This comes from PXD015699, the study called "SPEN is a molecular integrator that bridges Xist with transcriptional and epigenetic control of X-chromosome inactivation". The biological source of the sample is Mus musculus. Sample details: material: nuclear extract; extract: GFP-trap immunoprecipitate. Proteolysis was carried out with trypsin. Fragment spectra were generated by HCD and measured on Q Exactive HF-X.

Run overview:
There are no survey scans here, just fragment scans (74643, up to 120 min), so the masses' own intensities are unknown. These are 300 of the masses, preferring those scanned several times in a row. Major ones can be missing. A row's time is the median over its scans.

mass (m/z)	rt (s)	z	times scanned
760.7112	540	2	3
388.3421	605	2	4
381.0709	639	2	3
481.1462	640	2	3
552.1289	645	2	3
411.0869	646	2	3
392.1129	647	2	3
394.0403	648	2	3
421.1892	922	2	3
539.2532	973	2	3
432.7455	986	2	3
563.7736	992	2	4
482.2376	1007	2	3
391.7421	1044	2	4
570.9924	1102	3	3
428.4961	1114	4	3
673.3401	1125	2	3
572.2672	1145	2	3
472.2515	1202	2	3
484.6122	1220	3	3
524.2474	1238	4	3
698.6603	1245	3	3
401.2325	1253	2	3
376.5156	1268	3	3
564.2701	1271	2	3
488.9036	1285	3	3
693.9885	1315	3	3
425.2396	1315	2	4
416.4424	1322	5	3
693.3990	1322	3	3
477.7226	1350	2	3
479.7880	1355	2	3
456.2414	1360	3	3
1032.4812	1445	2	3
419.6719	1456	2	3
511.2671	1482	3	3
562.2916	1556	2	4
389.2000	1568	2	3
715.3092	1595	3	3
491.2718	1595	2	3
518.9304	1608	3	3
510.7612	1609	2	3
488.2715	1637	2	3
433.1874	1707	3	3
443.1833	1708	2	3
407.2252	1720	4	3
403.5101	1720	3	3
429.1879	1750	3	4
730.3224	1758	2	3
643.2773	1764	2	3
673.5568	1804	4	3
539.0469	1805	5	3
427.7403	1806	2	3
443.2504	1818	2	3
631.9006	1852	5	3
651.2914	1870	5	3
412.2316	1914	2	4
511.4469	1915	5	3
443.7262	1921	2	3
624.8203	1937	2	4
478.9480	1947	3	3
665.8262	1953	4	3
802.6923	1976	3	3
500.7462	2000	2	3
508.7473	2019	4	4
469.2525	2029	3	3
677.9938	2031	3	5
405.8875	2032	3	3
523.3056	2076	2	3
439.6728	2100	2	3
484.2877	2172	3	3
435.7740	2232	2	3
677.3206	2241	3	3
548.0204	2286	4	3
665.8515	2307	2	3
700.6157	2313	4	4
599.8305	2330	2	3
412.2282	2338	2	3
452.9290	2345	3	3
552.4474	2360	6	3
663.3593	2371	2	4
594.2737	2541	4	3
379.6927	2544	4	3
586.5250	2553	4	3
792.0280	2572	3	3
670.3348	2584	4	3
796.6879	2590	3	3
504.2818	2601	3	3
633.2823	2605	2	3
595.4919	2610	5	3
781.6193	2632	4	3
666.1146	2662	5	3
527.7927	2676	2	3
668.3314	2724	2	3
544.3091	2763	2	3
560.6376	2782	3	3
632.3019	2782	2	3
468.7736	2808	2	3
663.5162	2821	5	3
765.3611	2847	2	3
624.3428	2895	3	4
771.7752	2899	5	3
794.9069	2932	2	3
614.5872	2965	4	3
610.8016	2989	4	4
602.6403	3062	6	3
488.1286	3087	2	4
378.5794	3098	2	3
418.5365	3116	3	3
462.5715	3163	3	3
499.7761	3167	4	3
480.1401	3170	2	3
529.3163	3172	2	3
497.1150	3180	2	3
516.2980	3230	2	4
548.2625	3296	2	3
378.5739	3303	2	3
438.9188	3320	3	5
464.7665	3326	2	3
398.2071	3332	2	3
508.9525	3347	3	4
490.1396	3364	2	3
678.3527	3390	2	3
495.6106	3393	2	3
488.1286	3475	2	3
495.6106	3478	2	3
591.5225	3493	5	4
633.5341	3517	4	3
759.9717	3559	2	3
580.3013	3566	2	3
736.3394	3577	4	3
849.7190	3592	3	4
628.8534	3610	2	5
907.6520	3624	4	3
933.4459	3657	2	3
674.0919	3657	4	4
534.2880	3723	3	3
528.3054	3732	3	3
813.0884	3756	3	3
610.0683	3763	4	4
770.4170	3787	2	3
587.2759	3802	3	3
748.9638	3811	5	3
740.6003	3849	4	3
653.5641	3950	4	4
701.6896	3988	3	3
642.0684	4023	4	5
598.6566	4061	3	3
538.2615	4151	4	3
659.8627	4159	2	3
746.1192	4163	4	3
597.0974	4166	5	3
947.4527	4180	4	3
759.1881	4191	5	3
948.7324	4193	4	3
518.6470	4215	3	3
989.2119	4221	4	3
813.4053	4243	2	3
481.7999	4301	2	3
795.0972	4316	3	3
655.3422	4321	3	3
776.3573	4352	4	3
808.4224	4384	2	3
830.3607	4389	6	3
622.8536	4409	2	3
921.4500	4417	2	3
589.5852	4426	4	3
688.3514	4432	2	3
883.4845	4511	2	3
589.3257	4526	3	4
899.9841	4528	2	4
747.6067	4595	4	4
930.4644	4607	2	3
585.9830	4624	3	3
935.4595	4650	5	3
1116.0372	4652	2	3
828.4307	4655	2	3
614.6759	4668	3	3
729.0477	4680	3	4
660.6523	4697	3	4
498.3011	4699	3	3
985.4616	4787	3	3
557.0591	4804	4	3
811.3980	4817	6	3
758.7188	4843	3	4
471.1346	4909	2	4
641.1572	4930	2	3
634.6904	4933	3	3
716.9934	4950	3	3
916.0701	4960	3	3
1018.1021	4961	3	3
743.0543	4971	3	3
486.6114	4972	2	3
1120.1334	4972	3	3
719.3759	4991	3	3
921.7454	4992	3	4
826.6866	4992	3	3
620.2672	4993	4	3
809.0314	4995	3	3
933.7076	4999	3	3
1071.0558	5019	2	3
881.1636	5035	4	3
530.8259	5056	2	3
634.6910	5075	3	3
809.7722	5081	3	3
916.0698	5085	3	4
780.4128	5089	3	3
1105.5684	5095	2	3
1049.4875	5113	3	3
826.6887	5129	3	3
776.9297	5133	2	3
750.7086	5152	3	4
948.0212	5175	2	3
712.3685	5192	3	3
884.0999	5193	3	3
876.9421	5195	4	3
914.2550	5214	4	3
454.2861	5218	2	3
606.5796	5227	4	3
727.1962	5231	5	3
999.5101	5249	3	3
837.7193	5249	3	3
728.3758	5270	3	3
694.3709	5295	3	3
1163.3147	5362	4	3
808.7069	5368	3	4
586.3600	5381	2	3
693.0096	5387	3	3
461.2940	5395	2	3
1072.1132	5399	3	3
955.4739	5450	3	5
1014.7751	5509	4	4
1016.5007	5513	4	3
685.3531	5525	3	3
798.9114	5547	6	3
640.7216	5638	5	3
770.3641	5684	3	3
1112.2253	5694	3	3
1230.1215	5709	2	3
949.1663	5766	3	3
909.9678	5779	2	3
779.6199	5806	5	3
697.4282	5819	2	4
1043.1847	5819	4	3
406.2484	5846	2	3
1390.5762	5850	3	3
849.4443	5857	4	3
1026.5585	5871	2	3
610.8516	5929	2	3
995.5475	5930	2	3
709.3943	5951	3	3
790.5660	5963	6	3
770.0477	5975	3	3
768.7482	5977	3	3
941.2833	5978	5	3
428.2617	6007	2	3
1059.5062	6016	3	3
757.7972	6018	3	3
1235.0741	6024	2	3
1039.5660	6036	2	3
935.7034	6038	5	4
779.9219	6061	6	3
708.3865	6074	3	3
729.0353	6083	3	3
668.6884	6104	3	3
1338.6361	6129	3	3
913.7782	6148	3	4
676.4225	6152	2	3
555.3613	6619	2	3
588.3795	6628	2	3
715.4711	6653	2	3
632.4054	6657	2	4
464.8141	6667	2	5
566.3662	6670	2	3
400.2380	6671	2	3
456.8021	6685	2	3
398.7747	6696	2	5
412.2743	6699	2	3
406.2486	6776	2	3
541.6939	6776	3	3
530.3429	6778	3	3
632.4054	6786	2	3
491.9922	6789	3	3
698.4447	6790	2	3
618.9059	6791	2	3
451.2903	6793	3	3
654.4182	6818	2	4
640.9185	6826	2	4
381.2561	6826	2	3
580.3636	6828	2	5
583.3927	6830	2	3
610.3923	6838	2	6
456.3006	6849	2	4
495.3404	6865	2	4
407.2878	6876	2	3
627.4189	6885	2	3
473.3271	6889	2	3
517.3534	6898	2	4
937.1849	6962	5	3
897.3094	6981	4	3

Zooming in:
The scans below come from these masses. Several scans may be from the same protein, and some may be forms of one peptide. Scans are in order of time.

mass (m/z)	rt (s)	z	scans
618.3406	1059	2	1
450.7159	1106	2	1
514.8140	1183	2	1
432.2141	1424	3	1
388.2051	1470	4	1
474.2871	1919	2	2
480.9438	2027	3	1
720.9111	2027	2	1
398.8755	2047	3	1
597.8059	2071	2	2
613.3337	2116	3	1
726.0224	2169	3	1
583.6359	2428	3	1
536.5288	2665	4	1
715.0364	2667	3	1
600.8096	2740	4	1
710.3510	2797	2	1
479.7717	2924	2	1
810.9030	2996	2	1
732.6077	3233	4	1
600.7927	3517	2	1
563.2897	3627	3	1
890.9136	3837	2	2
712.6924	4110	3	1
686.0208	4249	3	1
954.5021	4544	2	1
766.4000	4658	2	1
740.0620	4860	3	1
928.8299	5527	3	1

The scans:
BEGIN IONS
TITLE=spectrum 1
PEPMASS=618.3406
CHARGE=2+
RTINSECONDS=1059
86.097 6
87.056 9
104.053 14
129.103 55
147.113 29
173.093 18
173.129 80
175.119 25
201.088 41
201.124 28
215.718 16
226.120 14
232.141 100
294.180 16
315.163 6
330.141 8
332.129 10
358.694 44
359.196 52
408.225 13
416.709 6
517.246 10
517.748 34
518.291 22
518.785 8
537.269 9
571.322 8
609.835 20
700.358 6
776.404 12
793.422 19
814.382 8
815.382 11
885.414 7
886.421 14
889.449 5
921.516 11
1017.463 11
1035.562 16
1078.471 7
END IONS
Peptide matches: {"SLNKQKENFK": "almost certain, 99%"}
Protein: RNA-binding protein 10 (Rbm10, Q99KG3) (or a close relative)
Matched peaks: 86.097 L/I immonium, 87.056 N immonium, 129.103 y1-H2O, 147.113 y1, 173.129 a2, 201.124 b2, 294.180 y2, 315.163 b3, 408.225 y3, 537.269 y4, 571.322 b5, 609.835 precursor-NH3²⁺, 776.404 y6-NH3, 793.422 y6, 921.516 y7, 1035.562 y8

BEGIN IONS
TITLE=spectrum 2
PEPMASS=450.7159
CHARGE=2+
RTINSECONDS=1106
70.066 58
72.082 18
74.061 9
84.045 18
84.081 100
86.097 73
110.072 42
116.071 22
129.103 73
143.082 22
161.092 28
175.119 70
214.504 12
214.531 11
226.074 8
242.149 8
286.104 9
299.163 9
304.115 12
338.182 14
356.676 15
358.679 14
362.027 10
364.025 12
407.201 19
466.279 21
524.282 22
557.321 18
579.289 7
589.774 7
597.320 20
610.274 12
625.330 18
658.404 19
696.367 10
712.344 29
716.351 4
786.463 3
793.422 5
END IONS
Peptide matches: {"STDMKYR": "almost certain, 99%"}
Protein: Transcription elongation factor A protein 3 (Tcea3, P23881)
Matched peaks: 74.061 T immonium, 84.081 K-NH3 immonium, 161.092 a2, 175.119 y1, 286.104 b3-H2O, 299.163 y4²⁺, 304.115 b3, 338.182 y2, 356.676 y5²⁺, 407.201 y6²⁺, 466.279 y3, 597.320 y4, 712.344 y5

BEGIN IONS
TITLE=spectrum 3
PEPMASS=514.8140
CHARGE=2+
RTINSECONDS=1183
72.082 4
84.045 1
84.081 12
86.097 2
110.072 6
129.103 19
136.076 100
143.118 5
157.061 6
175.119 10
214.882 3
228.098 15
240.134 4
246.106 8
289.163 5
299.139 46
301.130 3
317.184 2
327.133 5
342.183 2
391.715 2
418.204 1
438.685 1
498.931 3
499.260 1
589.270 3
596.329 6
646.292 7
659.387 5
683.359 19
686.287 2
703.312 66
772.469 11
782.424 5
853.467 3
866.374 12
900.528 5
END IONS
Peptide matches: {"KQVQKLER": "more likely than not, 70%"}
Protein: Probable ATP-dependent RNA helicase DDX20 (Ddx20, Q9JJY4), if the peptide is right
Matched peaks: 72.082 V immonium, 84.045 E-H2O immonium, 84.081 K-NH3 immonium, 86.097 L/I immonium, 175.119 y1, 240.134 b2-NH3, 772.469 y6, 900.528 y7

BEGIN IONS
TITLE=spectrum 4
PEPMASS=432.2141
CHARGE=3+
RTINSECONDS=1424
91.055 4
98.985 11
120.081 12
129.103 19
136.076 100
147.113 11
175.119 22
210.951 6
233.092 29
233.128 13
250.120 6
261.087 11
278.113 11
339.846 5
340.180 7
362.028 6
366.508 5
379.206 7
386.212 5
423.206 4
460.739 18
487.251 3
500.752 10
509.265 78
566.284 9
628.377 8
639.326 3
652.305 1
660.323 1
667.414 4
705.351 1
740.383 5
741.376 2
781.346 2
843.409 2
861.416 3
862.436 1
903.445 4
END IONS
Peptide matches: {"YNPYTNRPNR": "almost certain, 99%"}
Protein: Nuclear RNA export factor 1 (Nxf1, Q99JX7)
Matched peaks: 136.076 Y immonium, 175.119 y1, 250.120 a2, 261.087 b2-NH3, 278.113 b2, 339.846 y8³⁺, 379.206 y6²⁺, 386.212 y3, 460.739 y7²⁺, 500.752 y8-NH3²⁺, 509.265 y8²⁺, 566.284 y9²⁺, 639.326 y5-NH3, 740.383 y6-NH3, 903.445 y7-NH3

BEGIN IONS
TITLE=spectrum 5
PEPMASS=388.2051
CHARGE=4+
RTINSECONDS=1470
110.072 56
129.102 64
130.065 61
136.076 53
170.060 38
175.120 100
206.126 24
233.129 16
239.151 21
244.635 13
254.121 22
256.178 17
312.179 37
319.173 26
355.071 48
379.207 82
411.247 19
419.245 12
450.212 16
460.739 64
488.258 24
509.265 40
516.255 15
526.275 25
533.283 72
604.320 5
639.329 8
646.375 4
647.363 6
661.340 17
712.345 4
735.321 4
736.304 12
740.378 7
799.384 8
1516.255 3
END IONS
Compared with scan 4, the neutral mass is about 255.17 Da heavier. The peaks in common include scan 4's y1, y6²⁺, y7²⁺ and y8²⁺. Shifted by that mass: that scan's b2 to 533.283 (b4 here).
Peptide matches: {"VRYNPYTNRPNR": "almost certain, 99%"}
Protein: Nuclear RNA export factor 1 (Nxf1, Q99JX7)
Matched peaks: 136.076 Y immonium, 175.120 y1, 239.151 b2-NH3, 256.178 b2, 379.207 y6²⁺, 419.245 b3, 460.739 y7²⁺, 509.265 y8²⁺, 516.255 b4-NH3, 533.283 b4, 639.329 y5-NH3, 740.378 y6-NH3

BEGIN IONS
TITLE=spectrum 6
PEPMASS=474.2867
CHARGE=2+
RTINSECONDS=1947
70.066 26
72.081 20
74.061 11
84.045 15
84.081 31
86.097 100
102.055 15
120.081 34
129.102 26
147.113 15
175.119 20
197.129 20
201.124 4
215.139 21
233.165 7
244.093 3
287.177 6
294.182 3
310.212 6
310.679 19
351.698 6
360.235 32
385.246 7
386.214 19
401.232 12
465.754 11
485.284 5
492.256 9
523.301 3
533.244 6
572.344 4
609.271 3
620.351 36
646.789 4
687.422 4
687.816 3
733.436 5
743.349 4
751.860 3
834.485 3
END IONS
Peptide matches: {"ITIPYGRK": "almost certain, 99%"}
Protein: Nuclear RNA export factor 1 (Nxf1, Q99JX7)
Matched peaks: 70.066 P immonium, 74.061 T immonium, 84.081 K-NH3 immonium, 86.097 L/I immonium, 129.102 y1-H2O, 147.113 y1, 197.129 b2-H2O, 215.139 b2, 310.212 b3-H2O, 310.679 y5²⁺, 360.235 y3, 401.232 b7²⁺, 523.301 y4, 620.351 y5, 733.436 y6, 834.485 y7

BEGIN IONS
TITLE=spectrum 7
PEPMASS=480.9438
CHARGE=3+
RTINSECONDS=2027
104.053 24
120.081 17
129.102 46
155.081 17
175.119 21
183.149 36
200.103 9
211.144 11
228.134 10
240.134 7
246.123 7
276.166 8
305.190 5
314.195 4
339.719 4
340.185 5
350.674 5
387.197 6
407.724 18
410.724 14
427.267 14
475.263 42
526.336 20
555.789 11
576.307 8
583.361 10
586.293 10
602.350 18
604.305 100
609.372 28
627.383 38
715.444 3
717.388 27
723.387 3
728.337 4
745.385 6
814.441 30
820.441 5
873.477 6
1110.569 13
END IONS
Peptide matches: {"KQGIVTPIEAQTR": "almost certain, 99%"}
Protein: RNA-binding protein 10 (Rbm10, Q99KG3)
Matched peaks: 120.081 b2-H2O²⁺, 175.119 y1, 183.149 internal PI-CO, 200.103 internal AQ, 211.144 internal PI, 240.134 b2-NH3, 276.166 y2, 305.190 b6-H2O²⁺, 314.195 b6²⁺, 340.185 internal PIE, 387.197 y3-NH3, 407.724 y7²⁺, 427.267 b4, 475.263 y4, 526.336 b5, 586.293 y5-H2O, 604.305 y5, 609.372 b6-H2O, 627.383 b6, 717.388 y6, 814.441 y7

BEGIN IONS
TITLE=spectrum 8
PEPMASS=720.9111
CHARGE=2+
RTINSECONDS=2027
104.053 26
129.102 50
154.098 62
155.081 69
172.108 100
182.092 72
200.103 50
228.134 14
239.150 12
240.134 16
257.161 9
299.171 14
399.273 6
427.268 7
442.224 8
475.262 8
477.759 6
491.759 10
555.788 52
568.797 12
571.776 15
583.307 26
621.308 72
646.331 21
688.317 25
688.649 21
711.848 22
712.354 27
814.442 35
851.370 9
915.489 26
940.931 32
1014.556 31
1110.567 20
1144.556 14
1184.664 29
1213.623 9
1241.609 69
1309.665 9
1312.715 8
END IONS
The same neutral mass as scan 7, in a different charge state and at about the same time. Recurring here: scan 7's b4, y4 and y7.
Peptide matches: {"KQGIVTPIEAQTR": "almost certain, 99%"}
Protein: RNA-binding protein 10 (Rbm10, Q99KG3)
Matched peaks: 239.150 b2-H2O, 240.134 b2-NH3, 257.161 b2, 399.273 a4, 427.268 b4, 475.262 y4, 814.442 y7, 915.489 y8, 1014.556 y9, 1184.664 y11, 1312.715 y12

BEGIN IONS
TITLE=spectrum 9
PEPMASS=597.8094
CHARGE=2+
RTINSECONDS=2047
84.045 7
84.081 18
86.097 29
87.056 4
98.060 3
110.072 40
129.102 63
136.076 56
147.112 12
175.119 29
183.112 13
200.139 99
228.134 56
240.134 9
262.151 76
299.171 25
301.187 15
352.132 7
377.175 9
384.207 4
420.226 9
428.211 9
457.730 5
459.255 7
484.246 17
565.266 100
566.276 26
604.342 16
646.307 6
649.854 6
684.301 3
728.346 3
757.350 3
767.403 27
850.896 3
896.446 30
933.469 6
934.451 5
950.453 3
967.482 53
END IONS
Peptide matches: {"NLAEYVKDSR": "almost certain, 99%"}
Protein: Nuclear RNA export factor 1 (Nxf1, Q99JX7)
Matched peaks: 84.045 E-H2O immonium, 84.081 K-NH3 immonium, 86.097 L/I immonium, 87.056 a1, 136.076 Y immonium, 175.119 y1, 200.139 a2, 228.134 b2, 262.151 y2, 299.171 b3, 377.175 y3, 384.207 y6²⁺, 428.211 b4, 484.246 y8²⁺, 604.342 y5, 767.403 y6, 896.446 y7, 933.469 b8, 950.453 y8-NH3, 967.482 y8

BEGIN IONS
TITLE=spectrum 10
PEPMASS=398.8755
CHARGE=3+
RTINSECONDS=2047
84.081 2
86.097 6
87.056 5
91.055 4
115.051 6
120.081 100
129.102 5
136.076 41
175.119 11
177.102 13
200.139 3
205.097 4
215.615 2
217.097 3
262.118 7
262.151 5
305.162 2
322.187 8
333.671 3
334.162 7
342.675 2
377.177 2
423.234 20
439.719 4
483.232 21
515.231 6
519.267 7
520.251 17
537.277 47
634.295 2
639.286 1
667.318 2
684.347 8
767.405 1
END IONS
The same neutral mass as scan 9, in a different charge state and at about the same time. Recurring here: scan 9's y1, y2, y3 and y6.
Peptide matches: {"NLAEYVKDSR": "highly likely, 90%"}
Protein: Nuclear RNA export factor 1 (Nxf1, Q99JX7)
Matched peaks: 84.081 K-NH3 immonium, 86.097 L/I immonium, 87.056 a1, 136.076 Y immonium, 175.119 y1, 200.139 a2, 262.151 y2, 377.177 y3, 439.719 y7-H2O²⁺, 767.405 y6
Probable second peptide in the scan: GGFNTFR (2+), giving 115.051 b2, 262.118 b3, 322.187 y2, 423.234 y3, 537.277 y4, 684.347 y5

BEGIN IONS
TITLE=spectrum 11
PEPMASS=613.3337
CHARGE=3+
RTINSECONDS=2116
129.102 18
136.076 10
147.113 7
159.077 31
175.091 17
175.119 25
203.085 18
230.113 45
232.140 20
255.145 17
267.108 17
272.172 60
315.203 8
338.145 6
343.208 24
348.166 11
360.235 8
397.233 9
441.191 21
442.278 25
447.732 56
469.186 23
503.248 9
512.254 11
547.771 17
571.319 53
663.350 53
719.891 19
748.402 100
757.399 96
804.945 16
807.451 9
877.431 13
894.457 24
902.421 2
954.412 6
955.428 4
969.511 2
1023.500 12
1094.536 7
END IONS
Peptide matches: {"TGAIGLGTQSQPPTRTPR": "highly likely, 90%"}
Protein: GAS2-like protein 3 (Gas2l3, Q3UWW6)
Matched peaks: 159.077 b2, 175.119 y1, 230.113 b3, 255.145 y2-NH3, 272.172 y2, 663.350 y12²⁺, 719.891 y13²⁺, 748.402 y14²⁺, 804.945 y15²⁺, 807.451 y7-NH3

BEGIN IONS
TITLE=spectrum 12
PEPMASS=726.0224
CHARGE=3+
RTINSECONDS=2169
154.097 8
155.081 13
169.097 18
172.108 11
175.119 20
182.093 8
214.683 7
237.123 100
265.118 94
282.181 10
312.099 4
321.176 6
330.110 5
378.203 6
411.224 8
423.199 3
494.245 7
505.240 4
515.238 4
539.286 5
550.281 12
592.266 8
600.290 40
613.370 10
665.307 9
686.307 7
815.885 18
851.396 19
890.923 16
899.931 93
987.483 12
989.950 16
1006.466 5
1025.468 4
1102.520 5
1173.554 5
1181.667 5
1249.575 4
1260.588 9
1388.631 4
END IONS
Peptide matches: {"TYIPALEQSADGHKDTGASSK": "almost certain, 99%"}
Protein: RNA-binding protein 10 (Rbm10, Q99KG3)
Matched peaks: 169.097 internal PA, 237.123 a2, 265.118 b2, 282.181 internal IPA, 321.176 y3, 378.203 b3, 411.224 internal PALE, 494.245 y10²⁺, 550.281 y6, 600.290 y18³⁺, 665.307 y7, 686.307 y14-NH3²⁺, 815.885 y16²⁺, 851.396 y17²⁺, 890.923 y18-H2O²⁺, 899.931 y18²⁺, 987.483 y10, 1006.466 b20-H2O²⁺, 1102.520 y11, 1173.554 y12, 1260.588 y13, 1388.631 y14

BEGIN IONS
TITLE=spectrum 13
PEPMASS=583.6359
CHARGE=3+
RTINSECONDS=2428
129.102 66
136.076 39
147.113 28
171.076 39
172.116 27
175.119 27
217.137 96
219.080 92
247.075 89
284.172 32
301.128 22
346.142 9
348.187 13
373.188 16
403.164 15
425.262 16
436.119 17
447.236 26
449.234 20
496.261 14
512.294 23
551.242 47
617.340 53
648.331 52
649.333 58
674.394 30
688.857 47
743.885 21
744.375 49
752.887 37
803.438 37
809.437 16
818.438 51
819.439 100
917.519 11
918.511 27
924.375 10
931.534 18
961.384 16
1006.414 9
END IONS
Peptide matches: {"MLQAMGWKEGSGLGRK": "highly likely, 90%"}
Protein: RNA-binding protein 10 (Rbm10, Q99KG3)
Matched peaks: 129.102 y1-H2O, 147.113 y1, 217.137 a2, 373.188 b3, 674.394 y7, 688.857 y13²⁺, 743.885 y14-H2O²⁺, 744.375 y14-NH3²⁺, 752.887 y14²⁺, 803.438 y8, 809.437 y15²⁺, 931.534 y9
Probable second peptide in the scan: DMVGIAQTGSGK (2+), giving 247.075 b2, 346.142 b3, 348.187 y4, 403.164 b4, 449.234 y5, 648.331 y7, 818.438 y9

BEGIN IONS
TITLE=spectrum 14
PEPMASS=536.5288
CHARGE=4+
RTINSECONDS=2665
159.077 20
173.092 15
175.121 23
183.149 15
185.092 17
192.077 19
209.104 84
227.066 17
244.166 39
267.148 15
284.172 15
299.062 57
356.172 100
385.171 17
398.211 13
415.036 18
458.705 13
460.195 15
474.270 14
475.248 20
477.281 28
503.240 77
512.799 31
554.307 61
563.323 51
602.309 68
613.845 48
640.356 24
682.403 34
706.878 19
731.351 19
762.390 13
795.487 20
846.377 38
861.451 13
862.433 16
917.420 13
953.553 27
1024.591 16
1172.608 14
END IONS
Peptide matches: {"AHFFVEDATTASALKGVNHK": "almost certain, 99%"}
Protein: Nuclear RNA export factor 1 (Nxf1, Q99JX7)
Matched peaks: 159.077 internal AS, 173.092 internal AT, 209.104 b2, 267.148 y2-NH3, 284.172 y2, 356.172 b3, 398.211 y3, 475.248 a4, 477.281 y9²⁺, 503.240 b4, 512.799 y10²⁺, 554.307 y5, 563.323 y11²⁺, 602.309 b5, 613.845 y12²⁺, 640.356 y13-H2O²⁺, 682.403 y6, 706.878 y14²⁺, 731.351 b6, 762.390 y15-H2O²⁺, 795.487 y7, 846.377 b7, 917.420 b8, 953.553 y9, 1024.591 y10

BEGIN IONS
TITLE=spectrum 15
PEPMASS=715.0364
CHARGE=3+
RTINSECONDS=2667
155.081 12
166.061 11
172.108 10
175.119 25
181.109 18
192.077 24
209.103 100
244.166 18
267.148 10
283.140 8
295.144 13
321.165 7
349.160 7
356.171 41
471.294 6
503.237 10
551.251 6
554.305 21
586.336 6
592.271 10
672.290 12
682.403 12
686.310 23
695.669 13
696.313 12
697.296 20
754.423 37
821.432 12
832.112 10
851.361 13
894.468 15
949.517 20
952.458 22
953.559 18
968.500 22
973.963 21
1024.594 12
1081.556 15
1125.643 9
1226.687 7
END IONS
The same neutral mass as scan 14, at another charge and at about the same time. Shared peaks include that scan's b2, b3, b4, y5, y6, y9 and y10.
Peptide matches: {"AHFFVEDATTASALKGVNHK": "highly likely, 90%"}
Protein: Nuclear RNA export factor 1 (Nxf1, Q99JX7)
Matched peaks: 181.109 a2, 209.103 b2, 267.148 y2-NH3, 295.144 internal FF, 356.171 b3, 503.237 b4, 551.251 b10-H2O²⁺, 554.305 y5, 682.403 y6, 894.468 y17²⁺, 953.559 y9, 1024.594 y10, 1125.643 y11, 1226.687 y12

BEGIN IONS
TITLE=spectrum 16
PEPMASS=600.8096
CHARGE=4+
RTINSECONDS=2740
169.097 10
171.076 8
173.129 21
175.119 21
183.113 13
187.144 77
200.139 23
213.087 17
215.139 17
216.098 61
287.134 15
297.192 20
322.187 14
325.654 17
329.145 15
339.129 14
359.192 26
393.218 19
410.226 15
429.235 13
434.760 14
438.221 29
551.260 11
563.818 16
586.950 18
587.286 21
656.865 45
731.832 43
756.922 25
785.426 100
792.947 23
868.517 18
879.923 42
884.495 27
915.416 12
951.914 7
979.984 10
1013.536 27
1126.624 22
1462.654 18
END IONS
Peptide matches: {"TLQVSLPAKPANDNDEFEKQR": "highly likely, 90%"}
Protein: Tudor domain-containing protein 3 (Tdrd3, Q91W18)
Matched peaks: 175.119 y1, 187.144 a2, 215.139 b2, 297.192 internal PAK, 586.950 y15³⁺, 587.286 y15³⁺ isotope, 731.832 y12²⁺, 879.923 y15²⁺, 979.984 y17²⁺, 1462.654 y12
Probable second peptide in the scan: TNASISVLEVPKEQQR (3+), giving 216.098 b2, 287.134 b3, 785.426 y6, 884.495 y7, 1013.536 y8, 1126.624 y9

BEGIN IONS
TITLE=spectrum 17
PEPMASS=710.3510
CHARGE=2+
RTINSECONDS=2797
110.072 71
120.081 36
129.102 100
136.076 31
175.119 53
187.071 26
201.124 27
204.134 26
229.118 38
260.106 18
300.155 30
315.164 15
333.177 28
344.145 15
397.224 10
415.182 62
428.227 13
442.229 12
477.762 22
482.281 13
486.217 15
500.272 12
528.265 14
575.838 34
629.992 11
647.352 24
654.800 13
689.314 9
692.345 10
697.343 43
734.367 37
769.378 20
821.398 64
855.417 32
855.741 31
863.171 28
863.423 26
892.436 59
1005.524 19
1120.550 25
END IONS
Peptide matches: {"ADIDLASGSSAVEGK": "almost certain, 99%"}
Protein: OTU domain-containing protein 4 (Otud4, B2RRE7)
Matched peaks: 129.102 y1-H2O, 187.071 b2, 204.134 y2, 300.155 b3, 315.164 y3-H2O, 333.177 y3, 344.145 internal DID, 415.182 b4, 500.272 a5, 528.265 b5, 734.367 y8, 821.398 y9, 892.436 y10, 1005.524 y11, 1120.550 y12

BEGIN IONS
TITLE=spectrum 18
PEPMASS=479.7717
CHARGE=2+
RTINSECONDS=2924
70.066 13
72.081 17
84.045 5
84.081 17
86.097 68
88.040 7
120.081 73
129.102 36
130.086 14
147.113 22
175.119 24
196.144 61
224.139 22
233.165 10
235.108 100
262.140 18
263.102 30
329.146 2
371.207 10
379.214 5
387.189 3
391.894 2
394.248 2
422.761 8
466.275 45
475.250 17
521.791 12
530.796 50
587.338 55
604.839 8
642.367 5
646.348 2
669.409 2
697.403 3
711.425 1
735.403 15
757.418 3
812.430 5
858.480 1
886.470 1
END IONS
Peptide matches: {"AYHLLVDK": "about even, 50%"}
Protein: Methionine synthase (Mtr, A6H5Y3), if the peptide is right
Matched peaks: 72.081 V immonium, 84.081 K-NH3 immonium, 86.097 L/I immonium, 88.040 D immonium, 129.102 y1-H2O, 130.086 y1-NH3, 147.113 y1, 235.108 b2, 262.140 y2, 669.409 a6, 697.403 b6, 812.430 b7

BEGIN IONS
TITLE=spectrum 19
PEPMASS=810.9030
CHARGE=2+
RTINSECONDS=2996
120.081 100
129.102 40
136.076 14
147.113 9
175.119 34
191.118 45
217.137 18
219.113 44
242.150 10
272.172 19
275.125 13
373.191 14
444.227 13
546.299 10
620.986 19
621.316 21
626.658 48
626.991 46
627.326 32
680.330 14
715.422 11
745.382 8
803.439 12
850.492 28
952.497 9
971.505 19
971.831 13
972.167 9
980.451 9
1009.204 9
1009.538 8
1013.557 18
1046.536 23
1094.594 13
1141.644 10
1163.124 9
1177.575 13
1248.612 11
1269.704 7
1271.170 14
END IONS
Against scan 13, the neutral mass is about 128.09 Da lighter. Recurring here: scan 13's b3. Shifted by that mass, divided by the ion's charge: that scan's y7 to 546.299 (y6 here), y9 to 803.439 (y8 here), y15²⁺ to 745.382 (y14²⁺ here).
Peptide matches: {"MLQAMGWKEGSGLGR": "almost certain, 99%"}
Protein: RNA-binding protein 10 (Rbm10, Q99KG3)
Matched peaks: 175.119 y1, 217.137 a2, 373.191 b3, 444.227 b4, 546.299 y6, 680.330 y13-NH3²⁺, 745.382 y14²⁺, 803.439 y8, 971.505 y9-H2O, 1046.536 y10, 1177.575 y11, 1248.612 y12

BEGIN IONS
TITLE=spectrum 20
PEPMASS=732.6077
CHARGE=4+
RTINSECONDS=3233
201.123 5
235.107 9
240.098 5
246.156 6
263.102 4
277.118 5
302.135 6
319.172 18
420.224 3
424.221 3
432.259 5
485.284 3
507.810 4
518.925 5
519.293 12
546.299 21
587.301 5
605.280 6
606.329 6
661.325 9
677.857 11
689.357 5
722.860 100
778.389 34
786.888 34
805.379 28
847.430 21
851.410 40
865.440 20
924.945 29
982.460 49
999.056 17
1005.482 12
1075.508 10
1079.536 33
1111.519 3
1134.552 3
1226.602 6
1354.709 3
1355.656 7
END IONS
Peptide matches: {"KYGGISTASVDFEQPTRDGLGSDNIGSR": "almost certain, 99%"}
Protein: RNA-binding protein 10 (Rbm10, Q99KG3)
Matched peaks: 201.123 internal IS, 235.107 internal DF-CO, 263.102 internal DF, 277.118 internal FE, 302.135 internal SVD, 319.172 y3, 424.221 b9-H2O²⁺, 432.259 y4, 519.293 b5, 546.299 y5, 606.329 b6, 661.325 y6, 689.357 b7-H2O, 722.860 y14²⁺, 786.888 y15²⁺, 805.379 y8, 847.430 b9-H2O, 851.410 y16²⁺, 865.440 b9, 924.945 y17²⁺, 982.460 y18²⁺, 1005.482 b19²⁺, 1075.508 y20²⁺, 1079.536 b11, 1226.602 b12, 1355.656 b13

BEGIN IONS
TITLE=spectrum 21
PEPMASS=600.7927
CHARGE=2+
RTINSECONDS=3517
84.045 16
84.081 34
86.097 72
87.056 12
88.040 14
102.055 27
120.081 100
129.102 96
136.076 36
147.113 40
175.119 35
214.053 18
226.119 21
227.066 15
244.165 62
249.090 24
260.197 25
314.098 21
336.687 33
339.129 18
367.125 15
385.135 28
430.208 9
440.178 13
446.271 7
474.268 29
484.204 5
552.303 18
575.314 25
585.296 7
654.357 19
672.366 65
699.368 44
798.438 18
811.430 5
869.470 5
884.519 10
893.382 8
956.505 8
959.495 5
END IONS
Peptide matches: {"EDSAVFYELK": "almost certain, 99%"}
Protein: Probable ATP-dependent RNA helicase DDX23 (Ddx23, D3Z0M9)
Matched peaks: 84.045 E-H2O immonium, 84.081 K-NH3 immonium, 86.097 L/I immonium, 88.040 D immonium, 102.055 a1, 120.081 F immonium, 129.102 y1-H2O, 136.076 Y immonium, 147.113 y1, 227.066 b2-H2O, 260.197 y2, 314.098 b3-H2O, 385.135 b4-H2O, 440.178 internal FYE, 484.204 b5-H2O, 552.303 y4, 699.368 y5, 798.438 y6, 869.470 y7, 956.505 y8

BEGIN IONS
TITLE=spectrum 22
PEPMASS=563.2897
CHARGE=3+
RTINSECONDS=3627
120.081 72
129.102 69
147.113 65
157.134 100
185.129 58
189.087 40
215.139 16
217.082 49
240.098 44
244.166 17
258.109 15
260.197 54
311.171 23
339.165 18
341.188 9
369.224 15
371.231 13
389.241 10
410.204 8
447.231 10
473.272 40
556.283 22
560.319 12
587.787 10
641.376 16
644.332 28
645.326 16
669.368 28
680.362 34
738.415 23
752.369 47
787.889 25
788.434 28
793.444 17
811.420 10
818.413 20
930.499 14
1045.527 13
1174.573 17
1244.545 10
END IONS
Peptide matches: {"LASEIEDHIYQELK": "almost certain, 99%"}
Protein: Transcription elongation factor A protein 3 (Tcea3, P23881)
Matched peaks: 129.102 y1-H2O, 147.113 y1, 157.134 a2, 185.129 b2, 189.087 internal SE-CO, 217.082 internal SE, 240.098 internal QE-H2O, 244.166 a3, 258.109 internal QE, 260.197 y2, 371.231 y3-H2O, 389.241 y3, 587.787 y9²⁺, 644.332 y10²⁺, 680.362 y5, 752.369 y12²⁺, 787.889 y13²⁺, 793.444 y6, 930.499 y7, 1045.527 y8, 1174.573 y9

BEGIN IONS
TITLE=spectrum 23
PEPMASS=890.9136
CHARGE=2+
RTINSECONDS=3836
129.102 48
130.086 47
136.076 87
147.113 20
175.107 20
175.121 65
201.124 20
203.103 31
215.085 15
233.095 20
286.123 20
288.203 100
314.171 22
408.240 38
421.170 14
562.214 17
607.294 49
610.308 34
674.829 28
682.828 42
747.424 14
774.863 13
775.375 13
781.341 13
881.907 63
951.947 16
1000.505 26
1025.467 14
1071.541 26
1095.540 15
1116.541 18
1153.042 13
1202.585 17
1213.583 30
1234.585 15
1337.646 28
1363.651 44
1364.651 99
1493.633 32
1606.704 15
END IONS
Peptide matches: {"MTAEEMASDELRELR": "highly likely, 90%"}
Protein: Transcription elongation factor A protein 3 (Tcea3, P23881)
Matched peaks: 175.121 y1, 215.085 b2-H2O, 233.095 b2, 286.123 b3-H2O, 288.203 y2, 562.214 b5, 610.308 y10²⁺, 674.829 y11²⁺, 774.863 y13²⁺, 881.907 precursor-H2O²⁺, 1000.505 y8-NH3, 1071.541 y9-NH3, 1202.585 y10-NH3, 1493.633 b13, 1606.704 b14

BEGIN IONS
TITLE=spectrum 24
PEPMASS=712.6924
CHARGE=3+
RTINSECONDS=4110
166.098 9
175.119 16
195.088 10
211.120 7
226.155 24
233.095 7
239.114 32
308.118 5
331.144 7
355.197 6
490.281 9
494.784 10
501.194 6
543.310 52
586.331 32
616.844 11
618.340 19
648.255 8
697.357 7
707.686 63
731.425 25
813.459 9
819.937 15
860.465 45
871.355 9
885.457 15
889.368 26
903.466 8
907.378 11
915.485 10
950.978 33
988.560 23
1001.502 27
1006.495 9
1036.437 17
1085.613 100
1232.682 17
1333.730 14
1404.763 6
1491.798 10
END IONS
Peptide matches: {"TTYMAYHYFRSKGWVPK as its M+1 isotope": "more likely than not, 70%"}
Protein: tRNA-splicing endonuclease subunit Sen2 (Tsen2, Q6P7W5), if the peptide is right
Matched peaks: 226.155 y2-H2O, 586.331 y5, 819.937 y13²⁺, 885.457 y14²⁺, 1404.763 y11

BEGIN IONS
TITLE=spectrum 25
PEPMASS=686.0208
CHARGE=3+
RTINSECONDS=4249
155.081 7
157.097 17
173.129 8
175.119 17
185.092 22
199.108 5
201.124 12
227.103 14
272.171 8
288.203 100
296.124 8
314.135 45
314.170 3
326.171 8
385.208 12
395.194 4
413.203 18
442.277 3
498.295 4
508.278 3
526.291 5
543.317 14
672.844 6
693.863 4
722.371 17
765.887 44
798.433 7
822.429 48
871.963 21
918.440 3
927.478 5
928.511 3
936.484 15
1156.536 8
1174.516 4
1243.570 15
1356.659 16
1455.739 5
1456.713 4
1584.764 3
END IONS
Peptide matches: {"SPEVLSGGEDGAVRLWDLR": "almost certain, 99%"}
Protein: THO complex subunit 6 homolog (Thoc6, Q5U4D9)
Matched peaks: 157.097 a2, 173.129 internal LS-CO, 175.119 y1, 185.092 b2, 199.108 internal PE-CO, 201.124 internal LS, 227.103 internal PE, 288.203 y2, 296.124 b3-H2O, 314.135 b3, 326.171 internal PEV, 385.208 a4, 395.194 b4-H2O, 413.203 b4, 498.295 a5, 508.278 b5-H2O, 526.291 b5, 543.317 y9²⁺, 693.863 y12²⁺, 722.371 y13²⁺, 765.887 y14²⁺, 822.429 y15²⁺, 871.963 y16²⁺, 927.478 y17-H2O²⁺, 936.484 y17²⁺

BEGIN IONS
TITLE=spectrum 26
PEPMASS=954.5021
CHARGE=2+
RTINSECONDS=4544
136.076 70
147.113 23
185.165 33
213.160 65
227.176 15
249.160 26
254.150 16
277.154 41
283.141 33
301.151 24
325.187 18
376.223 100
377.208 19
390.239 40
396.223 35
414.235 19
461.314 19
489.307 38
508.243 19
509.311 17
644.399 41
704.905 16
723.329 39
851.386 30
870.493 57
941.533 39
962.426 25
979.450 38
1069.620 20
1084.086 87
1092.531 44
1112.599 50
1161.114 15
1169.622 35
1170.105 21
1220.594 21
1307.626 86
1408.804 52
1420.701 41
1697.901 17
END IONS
Peptide matches: {"LQEASSATSQMKRTGAIK as its M+1 isotope": "less likely, 20%", "FVQLCPELM[Oxidation]ETLITVR": "less likely, 5%"}
Another sequence also explains some of the peaks.
Matched peaks for the leading candidate: 147.113 y1, 489.307 y5

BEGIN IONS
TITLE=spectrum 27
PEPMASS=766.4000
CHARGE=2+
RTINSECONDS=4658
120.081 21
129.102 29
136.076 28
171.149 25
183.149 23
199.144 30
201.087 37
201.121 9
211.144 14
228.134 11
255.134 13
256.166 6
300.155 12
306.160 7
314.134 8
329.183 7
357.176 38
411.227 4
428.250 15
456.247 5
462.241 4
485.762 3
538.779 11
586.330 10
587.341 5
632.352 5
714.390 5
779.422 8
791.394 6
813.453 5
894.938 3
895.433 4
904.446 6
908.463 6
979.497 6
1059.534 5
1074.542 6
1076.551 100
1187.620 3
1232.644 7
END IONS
Peptide matches: {"AEVGVPAEFGIWTR": "almost certain, 99%"}
Protein: Filamin-A (Flna, Q8BTM8)
Matched peaks: 120.081 F immonium, 201.087 b2, 256.166 internal VGV, 300.155 b3, 329.183 a4, 357.176 b4, 428.250 a5, 456.247 b5, 462.241 y3, 538.779 y9²⁺, 632.352 y5, 779.422 y6, 908.463 y7, 979.497 y8, 1059.534 y9-NH3, 1076.551 y9, 1232.644 y11

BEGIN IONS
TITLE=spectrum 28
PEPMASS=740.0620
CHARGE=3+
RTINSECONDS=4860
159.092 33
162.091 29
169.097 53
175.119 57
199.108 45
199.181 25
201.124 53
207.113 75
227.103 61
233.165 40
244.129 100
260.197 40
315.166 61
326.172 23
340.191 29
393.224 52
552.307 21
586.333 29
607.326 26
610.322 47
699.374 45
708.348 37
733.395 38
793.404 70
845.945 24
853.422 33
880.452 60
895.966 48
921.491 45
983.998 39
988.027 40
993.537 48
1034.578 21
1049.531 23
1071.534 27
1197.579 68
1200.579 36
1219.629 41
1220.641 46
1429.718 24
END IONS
Compared with scan 21, this peptide measures about 1017.59 Da heavier. Recurring here: that scan's y2, y4 and y5.
Peptide matches: {"SGVAITFLTKEDSAVFYELK": "highly likely, 90%"}
Protein: Probable ATP-dependent RNA helicase DDX23 (Ddx23, D3Z0M9)
Matched peaks: 244.129 b3, 260.197 y2, 315.166 b4, 552.307 y4, 699.374 y5, 895.966 y15²⁺, 988.027 y17²⁺, 1071.534 y9, 1200.579 y10, 1429.718 y12

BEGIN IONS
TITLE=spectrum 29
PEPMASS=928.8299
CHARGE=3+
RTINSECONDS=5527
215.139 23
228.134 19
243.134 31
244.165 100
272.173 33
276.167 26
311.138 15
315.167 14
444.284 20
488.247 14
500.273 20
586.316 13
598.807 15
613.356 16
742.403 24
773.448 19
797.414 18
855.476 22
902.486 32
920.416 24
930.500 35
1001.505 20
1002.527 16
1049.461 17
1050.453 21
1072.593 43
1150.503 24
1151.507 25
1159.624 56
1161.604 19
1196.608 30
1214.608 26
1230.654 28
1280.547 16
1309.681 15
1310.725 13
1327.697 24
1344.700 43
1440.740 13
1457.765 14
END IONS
Peptide matches: {"LEKEIELEETLLNASGLEESISIPK": "almost certain, 99%"}
Protein: GAS2-like protein 3 (Gas2l3, Q3UWW6)
Matched peaks: 215.139 a2, 228.134 internal LN, 243.134 b2, 244.165 y2, 444.284 y4, 500.273 b4, 598.807 b10-H2O²⁺, 613.356 b5, 742.403 b6, 773.448 y7, 855.476 b7, 902.486 y8, 1072.593 y10, 1159.624 y11, 1196.608 b10-H2O, 1214.608 b10, 1230.654 y12, 1309.681 b11-H2O, 1327.697 b11, 1344.700 y13, 1440.740 y14-NH3, 1457.765 y14

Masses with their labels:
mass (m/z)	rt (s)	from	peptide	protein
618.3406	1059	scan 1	SLNKQKENFK	Rbm10 (or a close relative)
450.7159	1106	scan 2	STDMKYR	Tcea3
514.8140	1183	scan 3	KQVQKLER (uncertain)	Ddx20, if the peptide is right
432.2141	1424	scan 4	YNPYTNRPNR	Nxf1
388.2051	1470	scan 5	VRYNPYTNRPNR	Nxf1
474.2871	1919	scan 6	ITIPYGRK	Nxf1
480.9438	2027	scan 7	KQGIVTPIEAQTR	Rbm10
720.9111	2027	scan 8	KQGIVTPIEAQTR	Rbm10
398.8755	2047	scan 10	NLAEYVKDSR	Nxf1
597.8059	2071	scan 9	NLAEYVKDSR	Nxf1
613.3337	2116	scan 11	TGAIGLGTQSQPPTRTPR	Gas2l3
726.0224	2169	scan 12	TYIPALEQSADGHKDTGASSK	Rbm10
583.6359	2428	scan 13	MLQAMGWKEGSGLGRK	Rbm10
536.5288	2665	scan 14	AHFFVEDATTASALKGVNHK	Nxf1
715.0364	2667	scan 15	AHFFVEDATTASALKGVNHK	Nxf1
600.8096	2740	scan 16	TLQVSLPAKPANDNDEFEKQR	Tdrd3
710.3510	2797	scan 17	ADIDLASGSSAVEGK	Otud4
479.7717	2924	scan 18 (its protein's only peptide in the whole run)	AYHLLVDK (only a guess)	Mtr, if the peptide is right (rests on one peptide)
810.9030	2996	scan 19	MLQAMGWKEGSGLGR	Rbm10
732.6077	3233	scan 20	KYGGISTASVDFEQPTRDGLGSDNIGSR	Rbm10
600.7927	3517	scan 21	EDSAVFYELK	Ddx23
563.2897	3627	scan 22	LASEIEDHIYQELK	Tcea3
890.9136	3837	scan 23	MTAEEMASDELRELR	Tcea3
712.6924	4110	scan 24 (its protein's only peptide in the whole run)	TTYMAYHYFRSKGWVPK as its M+1 isotope (uncertain)	Tsen2, if the peptide is right (rests on one peptide)
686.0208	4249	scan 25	SPEVLSGGEDGAVRLWDLR	Thoc6
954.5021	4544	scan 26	LQEASSATSQMKRTGAIK as its M+1 isotope (only a guess)	-
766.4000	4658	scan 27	AEVGVPAEFGIWTR	Flna
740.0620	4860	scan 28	SGVAITFLTKEDSAVFYELK	Ddx23
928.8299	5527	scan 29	LEKEIELEETLLNASGLEESISIPK	Gas2l3

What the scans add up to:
- Scans 1, 7, 8, 12, 13, 19 and 20: 6 peptides of RNA-binding protein 10 (Rbm10, Q99KG3). These scans cover residues 614-634, 661-670 and 837-893 of its 930 residues. 1 of the peptides could also come from a close relative.
- Scans 2, 22 and 23: 3 peptides of Transcription elongation factor A protein 3 (Tcea3, P23881). These scans cover residues 214-234 and 269-283 of its 347 residues.
- Scans 4, 5, 6, 9, 10, 14 and 15: 5 peptides of Nuclear RNA export factor 1 (Nxf1, Q99JX7). These scans cover residues 69-80, 121-128, 158-177 and 430-439 of its 618 residues.
- Scans 11 and 29: 2 peptides of GAS2-like protein 3 (Gas2l3, Q3UWW6). These scans cover residues 183-207 and 517-534 of its 683 residues.
- Scans 21 and 28: 2 peptides of Probable ATP-dependent RNA helicase DDX23 (Ddx23, D3Z0M9). These scans cover residues 760-779 of its 819 residues.